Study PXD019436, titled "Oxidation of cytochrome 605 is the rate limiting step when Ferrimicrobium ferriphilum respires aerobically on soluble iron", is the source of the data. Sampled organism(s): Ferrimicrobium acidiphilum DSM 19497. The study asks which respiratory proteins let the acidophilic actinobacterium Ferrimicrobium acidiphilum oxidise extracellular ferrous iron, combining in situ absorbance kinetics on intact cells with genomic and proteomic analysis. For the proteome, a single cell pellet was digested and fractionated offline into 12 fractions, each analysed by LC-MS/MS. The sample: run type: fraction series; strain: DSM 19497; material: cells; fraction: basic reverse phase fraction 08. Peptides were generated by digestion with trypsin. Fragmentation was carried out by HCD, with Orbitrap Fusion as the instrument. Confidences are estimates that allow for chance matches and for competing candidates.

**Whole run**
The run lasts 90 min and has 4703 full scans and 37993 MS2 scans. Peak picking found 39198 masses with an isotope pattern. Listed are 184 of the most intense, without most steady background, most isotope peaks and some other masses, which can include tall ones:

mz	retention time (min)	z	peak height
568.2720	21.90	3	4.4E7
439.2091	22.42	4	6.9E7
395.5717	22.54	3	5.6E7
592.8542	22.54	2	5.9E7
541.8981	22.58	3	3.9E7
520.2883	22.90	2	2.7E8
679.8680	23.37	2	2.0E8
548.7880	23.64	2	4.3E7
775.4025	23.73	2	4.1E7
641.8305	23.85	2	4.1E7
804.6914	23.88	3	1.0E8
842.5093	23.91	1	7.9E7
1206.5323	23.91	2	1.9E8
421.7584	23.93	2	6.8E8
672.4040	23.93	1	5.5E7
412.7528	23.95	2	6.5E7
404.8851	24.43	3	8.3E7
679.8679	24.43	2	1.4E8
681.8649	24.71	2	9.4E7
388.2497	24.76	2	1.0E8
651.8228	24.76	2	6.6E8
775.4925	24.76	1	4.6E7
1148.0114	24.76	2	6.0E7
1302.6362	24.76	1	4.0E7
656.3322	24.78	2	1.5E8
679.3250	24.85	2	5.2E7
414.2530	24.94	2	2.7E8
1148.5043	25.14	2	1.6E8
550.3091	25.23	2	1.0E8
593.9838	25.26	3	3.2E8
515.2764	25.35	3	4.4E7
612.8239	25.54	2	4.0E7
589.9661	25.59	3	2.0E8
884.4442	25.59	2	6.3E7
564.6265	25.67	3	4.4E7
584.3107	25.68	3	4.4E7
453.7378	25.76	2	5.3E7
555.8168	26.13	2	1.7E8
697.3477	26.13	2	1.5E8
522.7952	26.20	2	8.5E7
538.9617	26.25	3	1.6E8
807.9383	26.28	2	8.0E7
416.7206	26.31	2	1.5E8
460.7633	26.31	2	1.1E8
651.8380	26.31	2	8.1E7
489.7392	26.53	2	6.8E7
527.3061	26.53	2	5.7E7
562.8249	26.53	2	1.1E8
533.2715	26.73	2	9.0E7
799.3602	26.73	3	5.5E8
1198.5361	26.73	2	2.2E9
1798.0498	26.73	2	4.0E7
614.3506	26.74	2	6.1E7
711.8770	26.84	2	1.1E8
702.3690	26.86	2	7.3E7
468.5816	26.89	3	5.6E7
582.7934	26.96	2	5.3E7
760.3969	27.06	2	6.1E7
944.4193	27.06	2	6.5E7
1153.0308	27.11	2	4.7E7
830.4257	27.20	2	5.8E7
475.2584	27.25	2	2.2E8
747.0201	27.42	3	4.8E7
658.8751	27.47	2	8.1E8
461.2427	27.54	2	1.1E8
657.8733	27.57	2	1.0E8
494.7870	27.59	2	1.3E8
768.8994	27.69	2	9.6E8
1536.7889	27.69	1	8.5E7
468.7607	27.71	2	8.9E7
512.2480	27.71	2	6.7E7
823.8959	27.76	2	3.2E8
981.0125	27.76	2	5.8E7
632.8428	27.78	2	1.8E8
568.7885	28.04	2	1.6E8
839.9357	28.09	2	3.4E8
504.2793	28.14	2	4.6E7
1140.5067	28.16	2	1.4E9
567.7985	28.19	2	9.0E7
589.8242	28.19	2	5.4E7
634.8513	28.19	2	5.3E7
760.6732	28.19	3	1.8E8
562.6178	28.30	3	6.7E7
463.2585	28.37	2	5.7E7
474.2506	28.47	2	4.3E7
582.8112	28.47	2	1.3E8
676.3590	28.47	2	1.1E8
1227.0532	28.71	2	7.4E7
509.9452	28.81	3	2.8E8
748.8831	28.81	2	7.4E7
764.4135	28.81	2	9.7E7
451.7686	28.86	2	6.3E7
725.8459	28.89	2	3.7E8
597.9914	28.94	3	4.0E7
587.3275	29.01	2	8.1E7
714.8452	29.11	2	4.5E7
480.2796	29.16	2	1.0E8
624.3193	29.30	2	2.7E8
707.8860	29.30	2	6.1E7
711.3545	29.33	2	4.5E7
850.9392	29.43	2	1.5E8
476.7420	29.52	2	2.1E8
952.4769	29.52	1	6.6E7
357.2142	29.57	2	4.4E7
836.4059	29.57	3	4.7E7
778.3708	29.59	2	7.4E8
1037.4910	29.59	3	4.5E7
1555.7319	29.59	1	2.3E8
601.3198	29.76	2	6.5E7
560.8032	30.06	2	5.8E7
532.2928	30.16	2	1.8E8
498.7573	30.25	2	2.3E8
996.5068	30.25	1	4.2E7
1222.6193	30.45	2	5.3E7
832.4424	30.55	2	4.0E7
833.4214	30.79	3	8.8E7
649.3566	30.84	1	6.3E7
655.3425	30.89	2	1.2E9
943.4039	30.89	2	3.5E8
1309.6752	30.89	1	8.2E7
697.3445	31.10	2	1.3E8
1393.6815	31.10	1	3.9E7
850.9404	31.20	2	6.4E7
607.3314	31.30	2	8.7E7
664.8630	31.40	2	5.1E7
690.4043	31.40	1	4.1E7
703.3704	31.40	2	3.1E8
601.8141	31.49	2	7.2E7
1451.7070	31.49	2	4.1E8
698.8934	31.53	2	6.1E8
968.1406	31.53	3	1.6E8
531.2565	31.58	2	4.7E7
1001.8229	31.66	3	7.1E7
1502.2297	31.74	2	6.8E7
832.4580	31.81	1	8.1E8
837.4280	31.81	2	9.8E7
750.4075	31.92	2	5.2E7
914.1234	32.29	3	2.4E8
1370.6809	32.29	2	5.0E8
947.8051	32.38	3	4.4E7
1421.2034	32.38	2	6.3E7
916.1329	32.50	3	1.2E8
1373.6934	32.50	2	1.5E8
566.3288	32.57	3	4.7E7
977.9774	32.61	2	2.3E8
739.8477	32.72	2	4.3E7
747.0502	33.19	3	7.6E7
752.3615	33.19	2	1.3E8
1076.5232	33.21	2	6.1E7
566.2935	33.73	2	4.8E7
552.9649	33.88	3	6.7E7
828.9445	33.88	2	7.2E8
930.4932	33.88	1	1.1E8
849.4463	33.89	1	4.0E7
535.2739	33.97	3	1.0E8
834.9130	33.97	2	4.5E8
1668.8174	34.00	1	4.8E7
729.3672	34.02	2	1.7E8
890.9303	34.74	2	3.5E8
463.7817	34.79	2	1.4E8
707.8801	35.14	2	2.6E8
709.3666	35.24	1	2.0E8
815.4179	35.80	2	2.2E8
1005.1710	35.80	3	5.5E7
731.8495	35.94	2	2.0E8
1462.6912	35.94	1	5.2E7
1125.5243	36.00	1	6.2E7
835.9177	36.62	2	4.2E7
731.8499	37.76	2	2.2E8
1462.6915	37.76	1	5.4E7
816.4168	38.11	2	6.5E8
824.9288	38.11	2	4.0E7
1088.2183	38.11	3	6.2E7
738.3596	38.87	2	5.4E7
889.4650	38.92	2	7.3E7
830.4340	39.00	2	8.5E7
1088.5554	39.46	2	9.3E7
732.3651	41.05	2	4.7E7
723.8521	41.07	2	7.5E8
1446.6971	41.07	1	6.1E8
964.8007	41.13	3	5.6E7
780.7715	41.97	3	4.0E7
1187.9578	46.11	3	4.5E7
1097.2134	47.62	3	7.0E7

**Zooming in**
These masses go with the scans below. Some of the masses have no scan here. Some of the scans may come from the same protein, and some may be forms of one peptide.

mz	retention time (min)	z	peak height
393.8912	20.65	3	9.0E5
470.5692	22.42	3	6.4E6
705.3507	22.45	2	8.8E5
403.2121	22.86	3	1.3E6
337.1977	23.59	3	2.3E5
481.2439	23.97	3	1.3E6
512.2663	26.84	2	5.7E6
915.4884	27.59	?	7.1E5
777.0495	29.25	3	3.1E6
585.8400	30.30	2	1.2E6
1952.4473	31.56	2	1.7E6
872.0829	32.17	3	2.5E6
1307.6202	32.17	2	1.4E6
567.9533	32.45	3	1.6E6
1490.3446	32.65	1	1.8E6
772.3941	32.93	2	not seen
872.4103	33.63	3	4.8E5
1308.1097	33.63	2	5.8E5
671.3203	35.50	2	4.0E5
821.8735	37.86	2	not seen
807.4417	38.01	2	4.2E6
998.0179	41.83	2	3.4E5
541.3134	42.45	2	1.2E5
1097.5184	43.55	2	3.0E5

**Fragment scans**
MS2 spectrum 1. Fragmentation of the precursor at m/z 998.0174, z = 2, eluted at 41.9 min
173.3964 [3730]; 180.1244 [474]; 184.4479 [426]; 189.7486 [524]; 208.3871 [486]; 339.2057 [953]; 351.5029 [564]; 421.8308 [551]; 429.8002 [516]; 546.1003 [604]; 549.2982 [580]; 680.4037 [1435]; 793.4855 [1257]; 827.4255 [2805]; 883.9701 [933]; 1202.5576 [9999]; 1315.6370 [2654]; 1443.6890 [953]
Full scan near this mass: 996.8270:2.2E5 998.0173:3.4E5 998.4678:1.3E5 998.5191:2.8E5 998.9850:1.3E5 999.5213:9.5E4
Peptide: LDLPLQLPEDSEEDIIR
Match confidence: fairly high
Other possibilities: none close
From: Helicase IV (helD, A0A0D8FYP0)
Fragment ions: 1202.5576 is y10 | 1315.6370 is y11 +L | 1443.6890 is y12 +Q | 827.4255 is y14 2+ +PL | 883.9701 is y15 2+ +L | 680.4037 is b6 | 793.4855 is b7 +L | 339.2057 is int(PLQ)

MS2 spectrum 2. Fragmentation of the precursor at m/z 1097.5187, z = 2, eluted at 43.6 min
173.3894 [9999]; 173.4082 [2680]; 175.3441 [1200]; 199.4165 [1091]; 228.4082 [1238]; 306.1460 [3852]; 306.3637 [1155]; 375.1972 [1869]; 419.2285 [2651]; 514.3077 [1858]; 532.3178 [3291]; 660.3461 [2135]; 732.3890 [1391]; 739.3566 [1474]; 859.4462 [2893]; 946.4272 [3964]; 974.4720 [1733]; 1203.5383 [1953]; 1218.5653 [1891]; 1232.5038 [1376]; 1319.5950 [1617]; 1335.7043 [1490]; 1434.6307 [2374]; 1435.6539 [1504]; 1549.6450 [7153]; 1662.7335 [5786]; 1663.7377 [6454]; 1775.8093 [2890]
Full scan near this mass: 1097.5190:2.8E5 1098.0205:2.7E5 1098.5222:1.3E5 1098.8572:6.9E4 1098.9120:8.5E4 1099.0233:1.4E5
Peptide: SFALLLDDTDEDGAAWVAER
Match confidence: high
Other possibilities: none close
From: Putative diguanylate cyclase YcdT (ycdT2, A0A0D8FUG7)
Fragment ions: 375.1972 is y3 +AER | 660.3461 is y5 +WV | 859.4462 is y8 +GAA | 974.4720 is y9 +D | 1319.5950 is y12 +TDE | 1434.6307 is y13 +D | 1549.6450 is y14 +D | 1662.7335 is y15 +L | 1775.8093 is y16 +L | 306.1460 is b3 +SFA | 419.2285 is b4 +L | 532.3178 is b5 +L | 514.3077 is b5-H2O | 1663.7377 is y15 isotope

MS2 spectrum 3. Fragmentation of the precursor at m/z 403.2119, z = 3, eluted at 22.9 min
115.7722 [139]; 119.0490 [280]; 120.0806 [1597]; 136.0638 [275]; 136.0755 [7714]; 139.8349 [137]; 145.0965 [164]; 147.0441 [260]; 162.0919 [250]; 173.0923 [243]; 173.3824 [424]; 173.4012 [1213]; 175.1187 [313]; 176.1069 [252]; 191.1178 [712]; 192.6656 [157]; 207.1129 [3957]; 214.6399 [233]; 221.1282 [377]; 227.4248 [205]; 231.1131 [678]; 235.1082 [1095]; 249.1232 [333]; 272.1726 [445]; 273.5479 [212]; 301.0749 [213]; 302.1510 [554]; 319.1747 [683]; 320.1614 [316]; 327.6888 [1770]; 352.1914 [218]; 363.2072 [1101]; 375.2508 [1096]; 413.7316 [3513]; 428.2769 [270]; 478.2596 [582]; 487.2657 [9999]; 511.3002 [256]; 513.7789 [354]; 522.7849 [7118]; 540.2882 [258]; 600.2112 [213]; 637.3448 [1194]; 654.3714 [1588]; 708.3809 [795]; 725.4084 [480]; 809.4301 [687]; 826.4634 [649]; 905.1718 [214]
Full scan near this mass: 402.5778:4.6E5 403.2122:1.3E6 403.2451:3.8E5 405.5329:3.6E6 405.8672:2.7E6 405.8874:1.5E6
Peptide: YAFTAPERPR
Match confidence: high
Other possibilities: none close
From: Tyrosine-protein phosphatase (iphP3, A0A0D8FRM9)
Fragment ions: 175.1187 is y1 +R | 272.1726 is y2 +P | 428.2769 is y3 +R | 214.6399 is y3 2+ | 654.3714 is y5 +PE | 327.6888 is y5 2+ | 725.4084 is y6 +A | 363.2072 is y6 2+ | 826.4634 is y7 +T | 413.7316 is y7 2+ | 487.2657 is y8 2+ +F | 522.7849 is y9 2+ +A | 235.1082 is b2 +YA | 540.2882 is y4-NH3 | 637.3448 is y5-NH3 | 319.1747 is y5-NH3 2+ | 708.3809 is y6-NH3 | 809.4301 is y7-NH3 | 478.2596 is y8-H2O 2+ | 513.7789 is y9-H2O 2+ | 207.1129 is a2 | 145.0965 is int(TA-CO) | 173.0923 is int(TA) | 221.1282 is int(FT-CO) | 231.1131 is int(FT-H2O) | 249.1232 is int(FT) | 302.1510 is int(AFT-H2O) | 320.1614 is int(AFT) | 120.0806 is imm. F | 136.0755 is imm. Y

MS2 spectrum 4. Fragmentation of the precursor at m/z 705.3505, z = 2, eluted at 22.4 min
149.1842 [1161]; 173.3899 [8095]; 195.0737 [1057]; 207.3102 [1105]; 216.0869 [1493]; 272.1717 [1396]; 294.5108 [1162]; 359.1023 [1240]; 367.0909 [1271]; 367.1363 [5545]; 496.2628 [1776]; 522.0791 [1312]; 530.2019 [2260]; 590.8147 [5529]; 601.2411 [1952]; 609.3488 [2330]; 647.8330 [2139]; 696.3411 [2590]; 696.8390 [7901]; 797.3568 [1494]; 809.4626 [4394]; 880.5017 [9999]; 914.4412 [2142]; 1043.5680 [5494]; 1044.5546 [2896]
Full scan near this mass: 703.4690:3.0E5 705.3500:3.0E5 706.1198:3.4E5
Peptide: DNHYASLISHPR
Match confidence: high
Other possibilities: none close
From: fructose-bisphosphate aldolase (fda1, A0A0D8FXD3)
Fragment ions: 272.1717 is y2 +PR | 496.2628 is y4 +SH | 609.3488 is y5 +I | 809.4626 is y7 +SL | 880.5017 is y8 +A | 1043.5680 is y9 +Y | 590.8147 is y10 2+ +H | 647.8330 is y11 2+ +N | 367.1363 is b3 +DNH | 530.2019 is b4 +Y | 601.2411 is b5 +A | 914.4412 is b8 +SLI | 696.3411 is parent-H2O 2+ | 696.8390 is parent-NH3 2+

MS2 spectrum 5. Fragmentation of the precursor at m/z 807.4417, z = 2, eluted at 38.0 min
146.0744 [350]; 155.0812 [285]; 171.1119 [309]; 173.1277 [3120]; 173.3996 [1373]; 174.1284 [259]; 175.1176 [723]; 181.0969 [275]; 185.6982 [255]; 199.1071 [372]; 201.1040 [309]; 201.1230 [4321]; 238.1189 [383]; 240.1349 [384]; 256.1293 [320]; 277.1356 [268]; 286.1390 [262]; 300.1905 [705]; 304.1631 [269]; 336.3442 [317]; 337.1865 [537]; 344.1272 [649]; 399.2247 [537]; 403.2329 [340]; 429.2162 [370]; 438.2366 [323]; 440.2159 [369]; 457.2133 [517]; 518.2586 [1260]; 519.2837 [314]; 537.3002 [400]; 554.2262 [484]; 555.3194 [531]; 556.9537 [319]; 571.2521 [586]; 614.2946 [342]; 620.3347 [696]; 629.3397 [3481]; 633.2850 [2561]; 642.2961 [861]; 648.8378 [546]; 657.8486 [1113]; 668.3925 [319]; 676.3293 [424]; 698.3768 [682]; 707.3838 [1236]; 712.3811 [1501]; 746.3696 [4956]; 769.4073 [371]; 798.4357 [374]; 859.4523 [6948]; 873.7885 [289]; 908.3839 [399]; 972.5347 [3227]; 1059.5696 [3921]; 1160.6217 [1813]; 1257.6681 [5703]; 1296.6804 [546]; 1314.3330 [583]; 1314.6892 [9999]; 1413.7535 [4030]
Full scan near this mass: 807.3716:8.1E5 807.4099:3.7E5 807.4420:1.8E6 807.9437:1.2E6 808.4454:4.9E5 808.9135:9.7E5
Peptide: TVVGPTSLILDDVER
Match confidence: high
Other possibilities: none close
From: Putative FAD-linked oxidoreductase (FEAC_22310, A0A0D8FUV2)
Fragment ions: 175.1176 is y1 +R | 304.1631 is y2 +E | 403.2329 is y3 +V | 518.2586 is y4 +D | 633.2850 is y5 +D | 746.3696 is y6 +L | 859.4523 is y7 +I | 972.5347 is y8 +L | 1059.5696 is y9 +S | 1160.6217 is y10 +T | 1257.6681 is y11 +P | 629.3397 is y11 2+ | 1314.6892 is y12 +G | 657.8486 is y12 2+ | 1413.7535 is y13 +V | 707.3838 is y13 2+ | 201.1230 is b2 +TV | 300.1905 is b3 +V | 555.3194 is b6 +GPT | 620.3347 is y11-H2O 2+ | 1296.6804 is y12-H2O | 648.8378 is y12-H2O 2+ | 698.3768 is y13-H2O 2+ | 537.3002 is b6-H2O | 173.1277 is a2 | 798.4357 is parent-H2O 2+ | 155.0812 is int(GP) | 171.1119 is int(PT-CO) | 181.0969 is int(PT-H2O) | 199.1071 is int(PT) | 238.1189 is int(GPT-H2O) | 256.1293 is int(GPT) | 286.1390 is int(PTS) | 399.2247 is int(PTSL)

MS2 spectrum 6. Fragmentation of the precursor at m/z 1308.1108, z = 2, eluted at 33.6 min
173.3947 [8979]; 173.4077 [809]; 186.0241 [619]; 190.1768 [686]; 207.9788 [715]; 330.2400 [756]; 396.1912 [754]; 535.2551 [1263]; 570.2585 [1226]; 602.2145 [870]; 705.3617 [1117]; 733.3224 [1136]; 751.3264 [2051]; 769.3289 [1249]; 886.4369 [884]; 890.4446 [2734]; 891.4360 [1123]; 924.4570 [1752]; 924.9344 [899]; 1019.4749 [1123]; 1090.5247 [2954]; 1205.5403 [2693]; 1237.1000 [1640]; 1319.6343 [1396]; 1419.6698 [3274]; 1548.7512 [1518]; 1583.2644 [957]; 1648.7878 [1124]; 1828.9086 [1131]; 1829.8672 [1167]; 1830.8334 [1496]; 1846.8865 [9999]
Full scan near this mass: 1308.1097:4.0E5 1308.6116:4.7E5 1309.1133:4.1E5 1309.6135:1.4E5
Peptide: LSGSSSSYPTTQTLDAQ[Deamidated]ANGLC[Carbamidomethyl]LDK
Match confidence: low
Other possibilities: LSGSSSSYPTTQTLDAQAN[Deamidated]GLC[Carbamidomethyl]LDK (low)
From: Septum formation-related domain-containing protein (FEAC_27440, A0A0D8FRB0)
Fragment ions (best match): 535.2551 is y4 | 705.3617 is y6 +GL | 890.4446 is y8 +AN | 1019.4749 is y9 +Q[Deamidated] | 1090.5247 is y10 +A | 1205.5403 is y11 +D | 1419.6698 is y13 +TL | 1648.7878 is y15 +TQ | 1846.8865 is y17 +PT | 769.3289 is b8 | 1828.9086 is y17-H2O | 1829.8672 is y17-NH3 | 751.3264 is b8-H2O

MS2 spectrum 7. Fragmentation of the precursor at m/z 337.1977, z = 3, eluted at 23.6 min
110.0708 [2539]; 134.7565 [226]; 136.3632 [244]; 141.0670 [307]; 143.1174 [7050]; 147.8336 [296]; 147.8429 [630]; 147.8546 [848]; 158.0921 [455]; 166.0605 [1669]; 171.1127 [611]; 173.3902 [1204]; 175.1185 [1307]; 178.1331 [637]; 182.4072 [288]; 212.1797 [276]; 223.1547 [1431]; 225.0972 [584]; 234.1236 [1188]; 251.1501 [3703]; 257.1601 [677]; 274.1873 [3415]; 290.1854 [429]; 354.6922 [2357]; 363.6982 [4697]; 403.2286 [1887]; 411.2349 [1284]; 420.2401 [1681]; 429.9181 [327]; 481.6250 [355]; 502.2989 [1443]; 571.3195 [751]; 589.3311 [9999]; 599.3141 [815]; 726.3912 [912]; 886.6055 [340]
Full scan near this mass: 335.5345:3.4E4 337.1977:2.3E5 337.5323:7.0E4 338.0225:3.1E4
Peptide: GLLHSVEVR
Match confidence: high
Other possibilities: none close
From: Leucyl/phenylalanyl-tRNA--protein transferase (aat, A0A0D8FUZ1)
Fragment ions: 175.1185 is y1 +R | 274.1873 is y2 +V | 403.2286 is y3 +E | 502.2989 is y4 +V | 589.3311 is y5 +S | 726.3912 is y6 +H | 363.6982 is y6 2+ | 420.2401 is y7 2+ +L | 171.1127 is b2 +GL | 158.0921 is y1-NH3 | 257.1601 is y2-NH3 | 571.3195 is y5-H2O | 354.6922 is y6-H2O 2+ | 411.2349 is y7-H2O 2+ | 143.1174 is a2 | 223.1547 is int(LH-CO) | 225.0972 is int(HS) | 251.1501 is int(LH) | 110.0708 is imm. H

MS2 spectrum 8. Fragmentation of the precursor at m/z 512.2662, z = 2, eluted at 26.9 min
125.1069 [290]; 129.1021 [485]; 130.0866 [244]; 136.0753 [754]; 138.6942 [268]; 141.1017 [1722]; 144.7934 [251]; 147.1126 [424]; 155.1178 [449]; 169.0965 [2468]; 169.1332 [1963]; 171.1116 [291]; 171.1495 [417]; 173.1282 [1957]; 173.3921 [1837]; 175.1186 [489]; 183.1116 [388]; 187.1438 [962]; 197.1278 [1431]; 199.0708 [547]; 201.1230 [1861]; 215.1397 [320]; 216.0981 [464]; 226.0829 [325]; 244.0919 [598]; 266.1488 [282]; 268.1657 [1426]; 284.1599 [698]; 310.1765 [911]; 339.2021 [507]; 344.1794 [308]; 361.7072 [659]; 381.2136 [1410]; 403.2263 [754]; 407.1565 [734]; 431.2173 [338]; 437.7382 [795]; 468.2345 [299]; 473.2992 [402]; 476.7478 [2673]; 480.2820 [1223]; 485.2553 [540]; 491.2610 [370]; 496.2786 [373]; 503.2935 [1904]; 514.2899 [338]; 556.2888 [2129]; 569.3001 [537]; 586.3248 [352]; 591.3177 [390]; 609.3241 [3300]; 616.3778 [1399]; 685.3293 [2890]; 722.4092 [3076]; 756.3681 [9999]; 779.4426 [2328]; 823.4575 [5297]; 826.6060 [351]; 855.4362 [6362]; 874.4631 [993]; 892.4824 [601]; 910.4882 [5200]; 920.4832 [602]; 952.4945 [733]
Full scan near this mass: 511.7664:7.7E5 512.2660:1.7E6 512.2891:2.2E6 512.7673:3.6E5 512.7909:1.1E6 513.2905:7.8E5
Peptide: APVAEAFYR
Match confidence: high
Other possibilities: none close
From: Helicase IV (helD, A0A0D8FYP0)
Fragment ions: 175.1186 is y1 +R | 485.2553 is y3 +FY | 556.2888 is y4 +A | 685.3293 is y5 +E | 756.3681 is y6 +A | 855.4362 is y7 +V | 952.4945 is y8 +P | 476.7478 is y8 2+ | 169.0965 is b2 +AP | 268.1657 is b3 +V | 339.2021 is b4 +A | 468.2345 is y8-NH3 2+ | 141.1017 is a2 | 136.0753 is imm. Y
Looks chimeric with: LSTLEVAYK/2 at m/z 512.29, with 147.1126 is y1 | 201.1230 is b2 | 310.1765 is y2 | 381.2136 is y3 | 480.2820 is y4 | 609.3241 is y5 | 722.4092 is y6 | 823.4575 is y7 | 910.4882 is y8

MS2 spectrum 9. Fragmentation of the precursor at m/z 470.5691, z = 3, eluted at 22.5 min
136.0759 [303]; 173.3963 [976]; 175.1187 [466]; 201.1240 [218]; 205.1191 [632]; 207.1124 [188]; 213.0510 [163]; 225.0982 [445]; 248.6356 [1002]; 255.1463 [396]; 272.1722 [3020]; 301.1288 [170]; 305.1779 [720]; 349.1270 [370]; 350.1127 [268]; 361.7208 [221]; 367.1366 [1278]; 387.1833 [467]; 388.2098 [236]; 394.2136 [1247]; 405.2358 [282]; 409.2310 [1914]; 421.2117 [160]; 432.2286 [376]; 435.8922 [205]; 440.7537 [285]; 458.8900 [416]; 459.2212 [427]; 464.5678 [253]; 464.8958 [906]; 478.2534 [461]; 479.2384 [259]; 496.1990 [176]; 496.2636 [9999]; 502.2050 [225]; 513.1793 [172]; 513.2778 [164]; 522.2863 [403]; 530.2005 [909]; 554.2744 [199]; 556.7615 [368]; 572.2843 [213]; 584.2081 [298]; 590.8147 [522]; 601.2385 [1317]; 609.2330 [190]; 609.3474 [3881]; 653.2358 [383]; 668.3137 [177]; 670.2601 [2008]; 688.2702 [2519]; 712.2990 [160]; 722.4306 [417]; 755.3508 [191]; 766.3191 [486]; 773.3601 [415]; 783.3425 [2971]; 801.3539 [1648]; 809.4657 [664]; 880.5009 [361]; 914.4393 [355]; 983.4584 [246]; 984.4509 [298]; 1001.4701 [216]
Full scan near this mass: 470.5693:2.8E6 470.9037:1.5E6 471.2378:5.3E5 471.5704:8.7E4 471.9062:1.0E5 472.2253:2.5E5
The same neutral mass as scan 4, in a different charge state and at about the same time. Shared peaks include that scan's b5, b8, y2, y4, y5, y7, y8 and y10 2+.
Peptide: DNHYASLISHPR
Match confidence: high
Other possibilities: none close
From: fructose-bisphosphate aldolase (fda1, A0A0D8FXD3)
Fragment ions: 175.1187 is y1 +R | 272.1722 is y2 +P | 409.2310 is y3 +H | 205.1191 is y3 2+ | 496.2636 is y4 +S | 248.6356 is y4 2+ | 609.3474 is y5 +I | 305.1779 is y5 2+ | 722.4306 is y6 +L | 361.7208 is y6 2+ | 809.4657 is y7 +S | 405.2358 is y7 2+ | 880.5009 is y8 +A | 440.7537 is y8 2+ | 522.2863 is y9 2+ +Y | 590.8147 is y10 2+ +H | 394.2136 is y10 3+ | 432.2286 is y11 3+ +N | 367.1366 is b3 +DNH | 530.2005 is b4 +Y | 601.2385 is b5 +A | 688.2702 is b6 +S | 801.3539 is b7 +L | 914.4393 is b8 +I | 1001.4701 is b9 +S | 255.1463 is y2-NH3 | 478.2534 is y4-H2O | 479.2384 is y4-NH3 | 513.2778 is y9-H2O 2+ | 213.0510 is b2-NH3 | 349.1270 is b3-H2O | 350.1127 is b3-NH3 | 513.1793 is b4-NH3 | 584.2081 is b5-NH3 | 670.2601 is b6-H2O | 783.3425 is b7-H2O | 983.4584 is b9-H2O | 984.4509 is b9-NH3 | 502.2050 is a4 | 773.3601 is a7 | 464.5678 is parent-H2O 3+ | 464.8958 is parent-NH3 3+ | 201.1240 is int(SL) | 225.0982 is int(SH) | 301.1288 is int(HY) | 136.0759 is imm. Y

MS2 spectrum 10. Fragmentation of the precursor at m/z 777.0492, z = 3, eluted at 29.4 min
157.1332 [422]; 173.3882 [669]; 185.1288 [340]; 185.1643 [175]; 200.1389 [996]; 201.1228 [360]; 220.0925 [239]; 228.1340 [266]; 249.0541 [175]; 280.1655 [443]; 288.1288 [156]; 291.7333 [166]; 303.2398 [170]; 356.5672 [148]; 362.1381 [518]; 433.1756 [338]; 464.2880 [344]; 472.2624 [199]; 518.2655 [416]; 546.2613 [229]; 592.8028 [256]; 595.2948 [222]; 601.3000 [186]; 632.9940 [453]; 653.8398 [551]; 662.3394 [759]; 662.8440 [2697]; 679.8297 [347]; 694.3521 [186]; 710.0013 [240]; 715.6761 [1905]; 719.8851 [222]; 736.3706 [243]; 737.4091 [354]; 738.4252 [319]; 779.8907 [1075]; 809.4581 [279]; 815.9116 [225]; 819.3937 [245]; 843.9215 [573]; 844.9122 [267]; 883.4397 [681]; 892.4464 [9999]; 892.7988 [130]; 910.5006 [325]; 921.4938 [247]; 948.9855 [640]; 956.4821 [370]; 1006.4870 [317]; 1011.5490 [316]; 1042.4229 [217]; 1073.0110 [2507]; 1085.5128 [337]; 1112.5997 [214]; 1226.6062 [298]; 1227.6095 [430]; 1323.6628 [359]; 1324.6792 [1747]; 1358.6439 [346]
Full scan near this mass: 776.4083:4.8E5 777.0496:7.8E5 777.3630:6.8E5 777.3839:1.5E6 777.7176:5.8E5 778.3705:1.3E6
Peptide: IAPC[Trioxidation]LPGASLSSVEGDEHKGSVK
Match confidence: low
Other possibilities: none close
From: Carbon monoxide dehydrogenase subunit G (CoxG) (FEAC_06330, A0A0D8FX17), if the peptide is right
Fragment ions: 956.4821 is y9 | 1085.5128 is y10 +E | 592.8028 is y11 2+ +V | 1358.6439 is y13 +SS | 679.8297 is y13 2+ | 736.3706 is y14 2+ +L | 779.8907 is y15 2+ +S | 843.9215 is y17 2+ +GA | 892.4464 is y18 2+ +P | 948.9855 is y19 2+ +L | 1073.0110 is y21 2+ +PC[Trioxidation] | 715.6761 is y21 3+ | 185.1288 is b2 +IA | 433.1756 is b4 +PC[Trioxidation] | 546.2613 is b5 +L | 883.4397 is y18-H2O 2+ | 1226.6062 is b13-H2O | 157.1332 is a2 | 518.2655 is a5 | 201.1228 is int(SL) | 249.0541 is int(PC[Trioxidation]) | 362.1381 is int(PC[Trioxidation]L) | 1227.6095 is b13-H2O isotope

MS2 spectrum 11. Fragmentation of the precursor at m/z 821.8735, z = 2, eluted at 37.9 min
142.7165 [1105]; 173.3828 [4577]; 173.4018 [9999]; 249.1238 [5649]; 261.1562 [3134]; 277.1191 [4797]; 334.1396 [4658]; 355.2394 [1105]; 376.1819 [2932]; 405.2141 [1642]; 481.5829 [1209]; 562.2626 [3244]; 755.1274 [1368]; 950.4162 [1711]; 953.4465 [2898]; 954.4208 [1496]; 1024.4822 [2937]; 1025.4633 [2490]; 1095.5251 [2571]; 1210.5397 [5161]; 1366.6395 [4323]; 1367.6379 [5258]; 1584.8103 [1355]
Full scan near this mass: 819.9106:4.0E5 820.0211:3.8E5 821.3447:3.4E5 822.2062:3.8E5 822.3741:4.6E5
Peptide: FEGVDAADYLWN[Deamidated]NK
Match confidence: fairly high
Other possibilities: none close
From: fructose-bisphosphate aldolase (fda1, A0A0D8FXD3)
Fragment ions: 261.1562 is y2 +NK | 376.1819 is y3 +N[Deamidated] | 562.2626 is y4 +W | 953.4465 is y7 +DYL | 1024.4822 is y8 +A | 1095.5251 is y9 +A | 1210.5397 is y10 +D | 1366.6395 is y12 +GV | 277.1191 is b2 +FE | 334.1396 is b3 +G | 249.1238 is a2 | 1367.6379 is y12 isotope

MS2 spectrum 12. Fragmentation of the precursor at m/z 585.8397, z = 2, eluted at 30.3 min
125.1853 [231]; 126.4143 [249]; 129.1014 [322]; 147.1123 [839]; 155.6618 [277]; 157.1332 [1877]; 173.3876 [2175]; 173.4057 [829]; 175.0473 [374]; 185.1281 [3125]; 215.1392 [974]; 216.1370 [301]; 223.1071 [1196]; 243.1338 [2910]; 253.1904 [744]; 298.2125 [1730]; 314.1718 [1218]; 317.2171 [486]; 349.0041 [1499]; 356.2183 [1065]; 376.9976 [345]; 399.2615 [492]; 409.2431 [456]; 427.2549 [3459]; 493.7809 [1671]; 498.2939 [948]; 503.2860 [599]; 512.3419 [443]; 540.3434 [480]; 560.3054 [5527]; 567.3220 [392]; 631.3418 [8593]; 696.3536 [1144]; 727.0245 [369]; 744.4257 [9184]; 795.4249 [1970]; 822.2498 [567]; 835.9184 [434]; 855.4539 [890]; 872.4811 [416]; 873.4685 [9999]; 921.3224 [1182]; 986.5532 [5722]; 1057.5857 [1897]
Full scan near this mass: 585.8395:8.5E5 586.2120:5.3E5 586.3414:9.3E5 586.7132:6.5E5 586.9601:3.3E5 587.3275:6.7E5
Peptide: LAIELAGGEAVK
Match confidence: high
Other possibilities: none close
From: HTH-type transcriptional activator CmpR (cmpR1, A0A0D8FX75)
Fragment ions: 147.1123 is y1 +K | 317.2171 is y3 +AV | 503.2860 is y5 +GE | 560.3054 is y6 +G | 631.3418 is y7 +A | 744.4257 is y8 +L | 873.4685 is y9 +E | 986.5532 is y10 +I | 493.7809 is y10 2+ | 1057.5857 is y11 +A | 185.1281 is b2 +LA | 298.2125 is b3 +I | 427.2549 is b4 +E | 540.3434 is b5 +L | 129.1014 is y1-H2O | 855.4539 is y9-H2O | 409.2431 is b4-H2O | 157.1332 is a2 | 399.2615 is a4 | 512.3419 is a5 | 215.1392 is int(IE-CO) | 243.1338 is int(IE) | 314.1718 is int(AIE) | 356.2183 is int(IEL)

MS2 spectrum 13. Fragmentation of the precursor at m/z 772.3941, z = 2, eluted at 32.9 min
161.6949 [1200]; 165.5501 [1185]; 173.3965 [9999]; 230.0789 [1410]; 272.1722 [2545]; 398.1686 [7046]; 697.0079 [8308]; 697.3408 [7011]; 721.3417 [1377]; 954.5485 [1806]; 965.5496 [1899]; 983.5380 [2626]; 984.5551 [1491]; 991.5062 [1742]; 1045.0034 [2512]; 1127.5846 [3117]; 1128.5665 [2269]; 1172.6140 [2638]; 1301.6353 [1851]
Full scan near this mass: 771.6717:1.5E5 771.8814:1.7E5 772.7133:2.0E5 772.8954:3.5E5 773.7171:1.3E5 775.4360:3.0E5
Peptide: IEESMQQALELPR
Match confidence: fairly high
Other possibilities: none close
From: Helicase IV (helD, A0A0D8FYP0)
Fragment ions: 272.1722 is y2 +PR | 954.5485 is y8 | 1172.6140 is y10 +SM | 1301.6353 is y11 +E

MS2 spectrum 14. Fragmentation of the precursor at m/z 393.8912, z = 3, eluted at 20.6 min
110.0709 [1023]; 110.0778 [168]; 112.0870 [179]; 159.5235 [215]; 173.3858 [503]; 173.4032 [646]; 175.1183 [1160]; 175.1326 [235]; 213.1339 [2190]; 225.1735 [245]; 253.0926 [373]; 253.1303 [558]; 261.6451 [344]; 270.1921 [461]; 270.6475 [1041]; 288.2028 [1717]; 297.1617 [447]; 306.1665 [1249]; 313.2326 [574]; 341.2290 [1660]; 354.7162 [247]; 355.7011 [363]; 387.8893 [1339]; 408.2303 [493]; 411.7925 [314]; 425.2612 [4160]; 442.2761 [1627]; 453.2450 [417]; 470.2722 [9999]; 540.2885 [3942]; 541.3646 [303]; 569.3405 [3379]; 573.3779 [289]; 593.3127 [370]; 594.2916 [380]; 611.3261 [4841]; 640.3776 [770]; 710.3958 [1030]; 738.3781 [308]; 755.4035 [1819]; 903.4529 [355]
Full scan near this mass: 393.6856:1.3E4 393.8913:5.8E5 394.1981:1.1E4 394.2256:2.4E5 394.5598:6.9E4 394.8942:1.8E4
Peptide: RLAEVADHLR
Match confidence: high
Other possibilities: none close
From: Helicase IV (helD, A0A0D8FYP0)
Fragment ions: 175.1183 is y1 +R | 288.2028 is y2 +L | 425.2612 is y3 +H | 213.1339 is y3 2+ | 540.2885 is y4 +D | 270.6475 is y4 2+ | 611.3261 is y5 +A | 306.1665 is y5 2+ | 710.3958 is y6 +V | 355.7011 is y6 2+ | 270.1921 is b2 +RL | 341.2290 is b3 +A | 470.2722 is b4 +E | 569.3405 is b5 +V | 640.3776 is b6 +A | 755.4035 is b7 +D | 261.6451 is y4-H2O 2+ | 593.3127 is y5-H2O | 297.1617 is y5-H2O 2+ | 453.2450 is b4-NH3 | 738.3781 is b7-NH3 | 313.2326 is a3 | 442.2761 is a4 | 387.8893 is parent-H2O 3+ | 253.0926 is int(DH) | 110.0709 is imm. H | 112.0870 is imm. R-NH3

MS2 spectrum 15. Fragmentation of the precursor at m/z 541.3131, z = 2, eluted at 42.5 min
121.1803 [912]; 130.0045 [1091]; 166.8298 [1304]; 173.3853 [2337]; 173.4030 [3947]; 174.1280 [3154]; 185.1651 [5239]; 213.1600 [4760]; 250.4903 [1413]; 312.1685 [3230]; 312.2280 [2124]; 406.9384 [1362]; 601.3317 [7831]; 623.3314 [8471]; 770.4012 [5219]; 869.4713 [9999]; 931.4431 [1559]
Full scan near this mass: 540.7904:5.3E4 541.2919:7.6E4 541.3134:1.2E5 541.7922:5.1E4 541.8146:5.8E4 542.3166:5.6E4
Peptide: VLVFPGFFR
Match confidence: medium
Other possibilities: none close
From: NAD-dependent malic enzyme (FEAC_08740, A0A0D8FVY8), if the peptide is right
Fragment ions: 623.3314 is y5 | 312.1685 is y5 2+ | 770.4012 is y6 +F | 869.4713 is y7 +V | 213.1600 is b2 +VL | 312.2280 is b3 +V | 185.1651 is a2

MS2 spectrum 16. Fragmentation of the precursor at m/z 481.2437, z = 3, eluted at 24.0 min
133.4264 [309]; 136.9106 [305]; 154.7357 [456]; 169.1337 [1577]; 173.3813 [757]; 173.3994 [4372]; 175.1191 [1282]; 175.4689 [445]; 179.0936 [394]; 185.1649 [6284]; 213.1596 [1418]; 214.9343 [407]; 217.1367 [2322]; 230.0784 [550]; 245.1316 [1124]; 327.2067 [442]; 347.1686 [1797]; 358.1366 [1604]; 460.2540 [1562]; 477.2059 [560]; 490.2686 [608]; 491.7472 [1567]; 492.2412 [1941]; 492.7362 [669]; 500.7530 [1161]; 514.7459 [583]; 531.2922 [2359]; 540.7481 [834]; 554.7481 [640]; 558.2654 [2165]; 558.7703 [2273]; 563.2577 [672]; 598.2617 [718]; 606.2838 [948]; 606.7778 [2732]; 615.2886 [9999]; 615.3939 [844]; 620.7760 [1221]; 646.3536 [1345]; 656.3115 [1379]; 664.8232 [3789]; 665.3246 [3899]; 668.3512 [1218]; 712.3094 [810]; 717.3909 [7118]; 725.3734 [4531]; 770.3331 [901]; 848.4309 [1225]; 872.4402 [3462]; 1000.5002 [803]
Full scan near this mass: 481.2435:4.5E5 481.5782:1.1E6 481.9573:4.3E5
Peptide: IVNDQFGHAIGDR
Match confidence: high
Other possibilities: none close
From: Cyclic di-GMP phosphodiesterase Gmr (gmr4, A0A0D8FUH0)
Fragment ions: 175.1191 is y1 +R | 347.1686 is y3 +GD | 460.2540 is y4 +I | 531.2922 is y5 +A | 668.3512 is y6 +H | 725.3734 is y7 +G | 872.4402 is y8 +F | 1000.5002 is y9 +Q | 500.7530 is y9 2+ | 558.2654 is y10 2+ +D | 615.2886 is y11 2+ +N | 664.8232 is y12 2+ +V | 213.1596 is b2 +IV | 327.2067 is b3 +N | 491.7472 is b9 2+ | 492.2412 is y9-NH3 2+ | 606.2838 is y11-H2O 2+ | 606.7778 is y11-NH3 2+ | 656.3115 is y12-NH3 2+ | 185.1649 is a2 | 230.0784 is int(ND) | 358.1366 is int(NDQ) | 558.7703 is y10 2+ isotope | 665.3246 is y12 2+ isotope

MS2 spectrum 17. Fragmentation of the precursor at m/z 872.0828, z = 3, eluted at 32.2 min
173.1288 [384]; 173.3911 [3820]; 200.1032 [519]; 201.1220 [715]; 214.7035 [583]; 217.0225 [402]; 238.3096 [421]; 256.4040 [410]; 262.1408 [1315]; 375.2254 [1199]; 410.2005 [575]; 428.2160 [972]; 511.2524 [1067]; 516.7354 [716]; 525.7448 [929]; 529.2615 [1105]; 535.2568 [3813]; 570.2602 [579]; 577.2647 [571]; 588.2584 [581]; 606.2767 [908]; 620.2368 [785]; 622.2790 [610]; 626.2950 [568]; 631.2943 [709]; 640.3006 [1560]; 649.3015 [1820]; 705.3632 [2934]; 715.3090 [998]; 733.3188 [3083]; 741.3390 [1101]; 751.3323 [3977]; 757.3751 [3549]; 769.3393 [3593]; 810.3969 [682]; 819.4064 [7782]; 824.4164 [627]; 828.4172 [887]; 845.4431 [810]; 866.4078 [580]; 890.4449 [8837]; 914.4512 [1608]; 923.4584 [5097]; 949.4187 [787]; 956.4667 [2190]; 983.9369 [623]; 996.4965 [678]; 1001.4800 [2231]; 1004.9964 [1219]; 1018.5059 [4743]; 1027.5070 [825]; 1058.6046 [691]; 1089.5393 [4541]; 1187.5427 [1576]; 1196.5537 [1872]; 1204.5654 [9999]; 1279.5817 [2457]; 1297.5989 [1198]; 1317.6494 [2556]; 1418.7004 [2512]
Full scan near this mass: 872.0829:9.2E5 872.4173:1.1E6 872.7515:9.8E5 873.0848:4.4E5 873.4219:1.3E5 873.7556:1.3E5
Peptide: LSGSSSSYPTTQTLDAQANGLC[Carbamidomethyl]LDK
Match confidence: high
Other possibilities: none close
From: Septum formation-related domain-containing protein (FEAC_27440, A0A0D8FRB0)
Fragment ions: 262.1408 is y2 +DK | 375.2254 is y3 +L | 535.2568 is y4 +C[Carbamidomethyl] | 705.3632 is y6 +GL | 819.4064 is y7 +N | 890.4449 is y8 +A | 1018.5059 is y9 +Q | 1089.5393 is y10 +A | 1204.5654 is y11 +D | 1317.6494 is y12 +L | 1418.7004 is y13 +T | 824.4164 is y15 2+ +TQ | 923.4584 is y17 2+ +PT | 1004.9964 is y18 2+ +Y | 201.1220 is b2 +LS | 606.2767 is b7 | 769.3393 is b8 +Y | 1196.5537 is b12 | 1297.5989 is b13 +T | 1001.4800 is y9-NH3 | 1187.5427 is y11-NH3 | 914.4512 is y17-H2O 2+ | 588.2584 is b7-H2O | 751.3323 is b8-H2O | 1279.5817 is b13-H2O | 173.1288 is a2 | 866.4078 is parent-NH3 3+ | 200.1032 is int(AQ) | 428.2160 is int(PTTQ) | 529.2615 is int(PTTQT)

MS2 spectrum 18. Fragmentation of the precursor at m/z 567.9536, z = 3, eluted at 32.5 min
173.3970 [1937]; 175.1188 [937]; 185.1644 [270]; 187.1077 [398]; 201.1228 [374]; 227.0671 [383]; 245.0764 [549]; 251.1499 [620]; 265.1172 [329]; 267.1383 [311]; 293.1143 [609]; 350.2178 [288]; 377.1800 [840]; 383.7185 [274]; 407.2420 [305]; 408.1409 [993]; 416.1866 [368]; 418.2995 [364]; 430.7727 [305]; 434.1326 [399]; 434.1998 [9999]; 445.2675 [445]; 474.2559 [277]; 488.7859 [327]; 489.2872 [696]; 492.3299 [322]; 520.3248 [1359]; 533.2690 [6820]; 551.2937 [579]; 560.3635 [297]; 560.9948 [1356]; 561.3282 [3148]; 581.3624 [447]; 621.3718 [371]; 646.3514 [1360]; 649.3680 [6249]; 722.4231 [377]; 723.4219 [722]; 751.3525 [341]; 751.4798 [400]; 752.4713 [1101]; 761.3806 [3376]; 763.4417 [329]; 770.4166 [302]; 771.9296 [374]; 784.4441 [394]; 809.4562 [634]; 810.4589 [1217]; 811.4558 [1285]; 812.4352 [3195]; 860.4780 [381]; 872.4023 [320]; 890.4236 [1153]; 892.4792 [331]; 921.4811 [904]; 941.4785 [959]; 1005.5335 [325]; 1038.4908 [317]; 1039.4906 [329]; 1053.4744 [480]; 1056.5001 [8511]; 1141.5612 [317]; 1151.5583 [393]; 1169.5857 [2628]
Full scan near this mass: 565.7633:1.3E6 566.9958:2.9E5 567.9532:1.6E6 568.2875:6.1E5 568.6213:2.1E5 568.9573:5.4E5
Peptide: HLVGLEYEDLVGSDR
Match confidence: high
Other possibilities: none close
From: Helicase IV (helD, A0A0D8FYP0)
Fragment ions: 175.1188 is y1 +R | 377.1800 is y3 +SD | 434.1998 is y4 +G | 533.2690 is y5 +V | 267.1383 is y5 2+ | 646.3514 is y6 +L | 761.3806 is y7 +D | 890.4236 is y8 +E | 1053.4744 is y9 +Y | 251.1499 is b2 +HL | 350.2178 is b3 +V | 407.2420 is b4 +G | 520.3248 is b5 +L | 649.3680 is b6 +E | 812.4352 is b7 +Y | 941.4785 is b8 +E | 1056.5001 is b9 +D | 1169.5857 is b10 +L | 416.1866 is y4-H2O | 872.4023 is y8-H2O | 1038.4908 is b9-H2O | 492.3299 is a5 | 621.3718 is a6 | 227.0671 is int(ED-H2O) | 245.0764 is int(ED) | 265.1172 is int(EY-CO) | 293.1143 is int(EY) | 408.1409 is int(YED) | 1039.4906 is b9-H2O isotope

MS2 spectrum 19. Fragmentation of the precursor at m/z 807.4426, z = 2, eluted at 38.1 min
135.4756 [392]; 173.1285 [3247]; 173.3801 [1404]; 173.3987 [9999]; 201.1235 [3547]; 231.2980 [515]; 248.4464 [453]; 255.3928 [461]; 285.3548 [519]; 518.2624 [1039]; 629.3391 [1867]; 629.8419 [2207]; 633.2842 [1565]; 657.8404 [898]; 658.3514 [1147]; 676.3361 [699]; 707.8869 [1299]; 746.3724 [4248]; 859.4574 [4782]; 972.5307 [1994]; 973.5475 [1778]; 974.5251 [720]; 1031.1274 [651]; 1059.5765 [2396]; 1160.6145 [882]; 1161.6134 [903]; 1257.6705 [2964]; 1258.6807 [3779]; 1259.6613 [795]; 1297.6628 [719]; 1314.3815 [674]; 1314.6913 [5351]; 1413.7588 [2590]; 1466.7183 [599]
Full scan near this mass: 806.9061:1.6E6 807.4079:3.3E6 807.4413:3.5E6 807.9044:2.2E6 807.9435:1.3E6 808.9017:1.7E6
Same precursor as scan 5 and at about the same time. The peaks in common include that scan's y8, y9, y10, y11, y11 2+, y12, y12 2+ and y13.
Peptide: TVVGPTSLILDDVER
Match confidence: high
Other possibilities: none close
From: Putative FAD-linked oxidoreductase (FEAC_22310, A0A0D8FUV2)
Fragment ions: 518.2624 is y4 | 633.2842 is y5 +D | 746.3724 is y6 +L | 859.4574 is y7 +I | 972.5307 is y8 +L | 1059.5765 is y9 +S | 1160.6145 is y10 +T | 1257.6705 is y11 +P | 629.3391 is y11 2+ | 1314.6913 is y12 +G | 657.8404 is y12 2+ | 1413.7588 is y13 +V | 201.1235 is b2 +TV | 1297.6628 is y12-NH3 | 173.1285 is a2 | 629.8419 is y11 2+ isotope | 1161.6134 is y10 isotope | 1258.6807 is y11 isotope

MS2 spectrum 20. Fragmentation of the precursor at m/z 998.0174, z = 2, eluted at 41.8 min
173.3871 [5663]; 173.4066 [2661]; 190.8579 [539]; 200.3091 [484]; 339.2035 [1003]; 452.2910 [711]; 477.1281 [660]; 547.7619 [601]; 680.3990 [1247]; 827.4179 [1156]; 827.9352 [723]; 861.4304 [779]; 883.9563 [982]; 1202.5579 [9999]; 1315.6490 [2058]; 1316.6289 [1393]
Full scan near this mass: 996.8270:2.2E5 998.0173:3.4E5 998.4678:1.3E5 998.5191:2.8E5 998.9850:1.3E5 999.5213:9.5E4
Same precursor as scan 1 and at about the same time. Shared peaks include that scan's b6, y10, y11, y14 2+ and y15 2+.
Peptide: LDLPLQLPEDSEEDIIR
Match confidence: fairly high
Other possibilities: none close
From: Helicase IV (helD, A0A0D8FYP0)
Fragment ions: 861.4304 is y7 | 1202.5579 is y10 +PED | 1315.6490 is y11 +L | 827.4179 is y14 2+ +PLQ | 883.9563 is y15 2+ +L | 680.3990 is b6 | 339.2035 is int(PLQ)

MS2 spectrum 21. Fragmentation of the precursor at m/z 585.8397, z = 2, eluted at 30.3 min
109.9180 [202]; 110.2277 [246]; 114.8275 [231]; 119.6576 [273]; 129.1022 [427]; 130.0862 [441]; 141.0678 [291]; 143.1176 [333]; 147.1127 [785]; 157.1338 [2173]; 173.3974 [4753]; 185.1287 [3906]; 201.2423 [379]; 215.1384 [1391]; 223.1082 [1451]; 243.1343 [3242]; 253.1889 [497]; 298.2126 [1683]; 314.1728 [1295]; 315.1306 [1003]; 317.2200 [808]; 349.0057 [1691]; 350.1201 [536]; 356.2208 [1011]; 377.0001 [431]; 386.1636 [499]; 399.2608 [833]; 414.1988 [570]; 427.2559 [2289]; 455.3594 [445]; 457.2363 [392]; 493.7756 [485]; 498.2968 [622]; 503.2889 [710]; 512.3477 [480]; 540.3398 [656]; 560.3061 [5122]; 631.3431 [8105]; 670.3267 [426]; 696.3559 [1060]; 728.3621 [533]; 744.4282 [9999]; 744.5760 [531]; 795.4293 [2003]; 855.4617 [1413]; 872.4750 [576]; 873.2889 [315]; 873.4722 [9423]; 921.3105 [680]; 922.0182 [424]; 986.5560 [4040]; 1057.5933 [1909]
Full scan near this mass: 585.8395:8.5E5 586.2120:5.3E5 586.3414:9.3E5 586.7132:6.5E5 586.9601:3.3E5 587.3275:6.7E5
Same precursor as scan 12 and at about the same time. Shared peaks include scan 12's y5, y6, y7, y8, y9, y10, y10 2+ and y11.
Peptide: LAIELAGGEAVK
Match confidence: high
Other possibilities: none close
From: HTH-type transcriptional activator CmpR (cmpR1, A0A0D8FX75)
Fragment ions: 147.1127 is y1 +K | 317.2200 is y3 +AV | 503.2889 is y5 +GE | 560.3061 is y6 +G | 631.3431 is y7 +A | 744.4282 is y8 +L | 873.4722 is y9 +E | 986.5560 is y10 +I | 493.7756 is y10 2+ | 1057.5933 is y11 +A | 185.1287 is b2 +LA | 298.2126 is b3 +I | 427.2559 is b4 +E | 540.3398 is b5 +L | 129.1022 is y1-H2O | 130.0862 is y1-NH3 | 855.4617 is y9-H2O | 157.1338 is a2 | 399.2608 is a4 | 512.3477 is a5 | 215.1384 is int(IE-CO) | 243.1343 is int(IE) | 314.1728 is int(AIE) | 315.1306 is int(AGGE) | 356.2208 is int(IEL)

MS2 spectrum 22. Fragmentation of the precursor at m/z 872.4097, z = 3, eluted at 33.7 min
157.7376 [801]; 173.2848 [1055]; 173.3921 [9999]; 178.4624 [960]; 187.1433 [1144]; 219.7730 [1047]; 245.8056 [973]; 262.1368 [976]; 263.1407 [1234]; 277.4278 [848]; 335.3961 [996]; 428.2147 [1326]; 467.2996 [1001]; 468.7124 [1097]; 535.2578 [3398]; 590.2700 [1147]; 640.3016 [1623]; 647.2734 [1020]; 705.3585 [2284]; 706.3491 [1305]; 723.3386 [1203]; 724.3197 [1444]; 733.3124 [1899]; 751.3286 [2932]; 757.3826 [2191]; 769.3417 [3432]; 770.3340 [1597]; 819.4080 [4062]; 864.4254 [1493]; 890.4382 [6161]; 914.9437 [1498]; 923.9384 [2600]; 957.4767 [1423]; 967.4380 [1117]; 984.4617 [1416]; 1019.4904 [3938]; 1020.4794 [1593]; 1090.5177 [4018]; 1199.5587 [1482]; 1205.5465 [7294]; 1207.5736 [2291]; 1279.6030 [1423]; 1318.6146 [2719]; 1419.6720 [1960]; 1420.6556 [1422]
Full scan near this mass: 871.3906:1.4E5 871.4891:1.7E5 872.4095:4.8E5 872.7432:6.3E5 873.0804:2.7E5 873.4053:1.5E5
Against scan 17, the neutral mass is about 0.98 Da heavier. Shared peaks include that scan's b8, y2, y4, y6, y7 and y8. Shifted by that mass: that scan's y9 to 1019.4904, y10 to 1090.5177, y11 to 1205.5465, y12 to 1318.6146, y13 to 1419.6720.
Peptide: LSGSSSSYPTTQTLDAQ[Deamidated]ANGLC[Carbamidomethyl]LDK
Match confidence: high
Other possibilities: none close
From: Septum formation-related domain-containing protein (FEAC_27440, A0A0D8FRB0)
Fragment ions: 262.1368 is y2 +DK | 535.2578 is y4 +C[Carbamidomethyl]L | 705.3585 is y6 +GL | 819.4080 is y7 +N | 890.4382 is y8 +A | 1019.4904 is y9 +Q[Deamidated] | 1090.5177 is y10 +A | 1205.5465 is y11 +D | 1318.6146 is y12 +L | 1419.6720 is y13 +T | 923.9384 is y17 2+ | 769.3417 is b8 | 967.4380 is b10 +PT | 914.9437 is y17-H2O 2+ | 1199.5587 is y23-NH3 2+ | 751.3286 is b8-H2O | 1279.6030 is b13-H2O | 428.2147 is int(PTTQ)

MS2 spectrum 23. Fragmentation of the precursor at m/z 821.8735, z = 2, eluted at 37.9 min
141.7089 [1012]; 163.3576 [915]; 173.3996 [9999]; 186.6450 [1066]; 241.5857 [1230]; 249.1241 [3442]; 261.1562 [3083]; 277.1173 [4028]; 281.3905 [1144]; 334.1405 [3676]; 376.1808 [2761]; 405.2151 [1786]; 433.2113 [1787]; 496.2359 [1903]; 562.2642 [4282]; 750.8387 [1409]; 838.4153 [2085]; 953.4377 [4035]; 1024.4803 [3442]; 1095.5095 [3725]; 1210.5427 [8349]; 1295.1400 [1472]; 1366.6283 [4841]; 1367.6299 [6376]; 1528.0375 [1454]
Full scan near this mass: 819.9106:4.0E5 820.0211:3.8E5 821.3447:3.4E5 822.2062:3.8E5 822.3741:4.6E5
Same precursor as scan 11 and at about the same time. The peaks in common include scan 11's y2, y3, y4, y7, y8, y9, y10 and y12.
Peptide: FEGVDAADYLWN[Deamidated]NK
Match confidence: fairly high
Other possibilities: none close
From: fructose-bisphosphate aldolase (fda1, A0A0D8FXD3)
Fragment ions: 261.1562 is y2 +NK | 376.1808 is y3 +N[Deamidated] | 562.2642 is y4 +W | 838.4153 is y6 +YL | 953.4377 is y7 +D | 1024.4803 is y8 +A | 1095.5095 is y9 +A | 1210.5427 is y10 +D | 1366.6283 is y12 +GV | 277.1173 is b2 +FE | 334.1405 is b3 +G | 433.2113 is b4 +V | 249.1241 is a2 | 405.2151 is a4 | 1367.6299 is y12 isotope

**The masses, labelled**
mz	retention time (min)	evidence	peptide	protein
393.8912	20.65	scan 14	RLAEVADHLR	helD
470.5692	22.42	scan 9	DNHYASLISHPR	fda1
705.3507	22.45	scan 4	DNHYASLISHPR	fda1
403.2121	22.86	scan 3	YAFTAPERPR	iphP3
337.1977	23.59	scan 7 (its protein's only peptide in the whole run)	GLLHSVEVR	aat (rests on one peptide)
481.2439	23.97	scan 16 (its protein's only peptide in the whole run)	IVNDQFGHAIGDR	gmr4 (rests on one peptide)
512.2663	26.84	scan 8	APVAEAFYR	helD
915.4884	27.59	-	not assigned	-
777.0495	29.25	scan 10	IAPC[Trioxidation]LPGASLSSVEGDEHKGSVK (only a guess)	Carbon monoxide dehydrogenase subunit G (CoxG) (A0A0D8FX17), if the peptide is right
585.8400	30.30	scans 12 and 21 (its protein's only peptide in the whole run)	LAIELAGGEAVK	cmpR1 (rests on one peptide)
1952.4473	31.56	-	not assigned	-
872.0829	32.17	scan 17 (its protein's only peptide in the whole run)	LSGSSSSYPTTQTLDAQANGLC[Carbamidomethyl]LDK	Septum formation-related domain-containing protein (A0A0D8FRB0) (rests on one peptide)
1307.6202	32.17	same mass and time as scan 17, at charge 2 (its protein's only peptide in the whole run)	LSGSSSSYPTTQTLDAQANGLC[Carbamidomethyl]LDK	Septum formation-related domain-containing protein (A0A0D8FRB0) (rests on one peptide)
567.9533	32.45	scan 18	HLVGLEYEDLVGSDR	helD
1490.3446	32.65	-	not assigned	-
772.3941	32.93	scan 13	IEESMQQALELPR	helD
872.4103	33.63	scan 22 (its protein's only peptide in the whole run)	LSGSSSSYPTTQTLDAQ[Deamidated]ANGLC[Carbamidomethyl]LDK	Septum formation-related domain-containing protein (A0A0D8FRB0) (rests on one peptide)
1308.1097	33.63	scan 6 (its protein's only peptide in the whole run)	LSGSSSSYPTTQTLDAQ[Deamidated]ANGLC[Carbamidomethyl]LDK (site uncertain)	Septum formation-related domain-containing protein (A0A0D8FRB0) (rests on one peptide)
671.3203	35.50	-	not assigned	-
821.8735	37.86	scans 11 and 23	FEGVDAADYLWN[Deamidated]NK	fda1
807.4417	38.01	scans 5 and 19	TVVGPTSLILDDVER	Putative FAD-linked oxidoreductase (A0A0D8FUV2)
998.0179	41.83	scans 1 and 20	LDLPLQLPEDSEEDIIR	helD
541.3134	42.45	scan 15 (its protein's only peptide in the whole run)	VLVFPGFFR (uncertain)	NAD-dependent malic enzyme (A0A0D8FVY8), if the peptide is right (rests on one peptide)
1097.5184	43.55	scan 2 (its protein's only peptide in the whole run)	SFALLLDDTDEDGAAWVAER	ycdT2 (rests on one peptide)

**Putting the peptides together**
- Scans 1, 8, 13, 14, 18 and 20: 5 peptides of Helicase IV (helD, A0A0D8FYP0). These scans cover residues 38-50, 127-135, 156-170, 400-416 and 579-588 of its 725 residues.
- Scans 4, 9, 11 and 23: 2 peptides of fructose-bisphosphate aldolase (fda1, A0A0D8FXD3). These scans cover residues 82-95 and 220-231 of its 295 residues.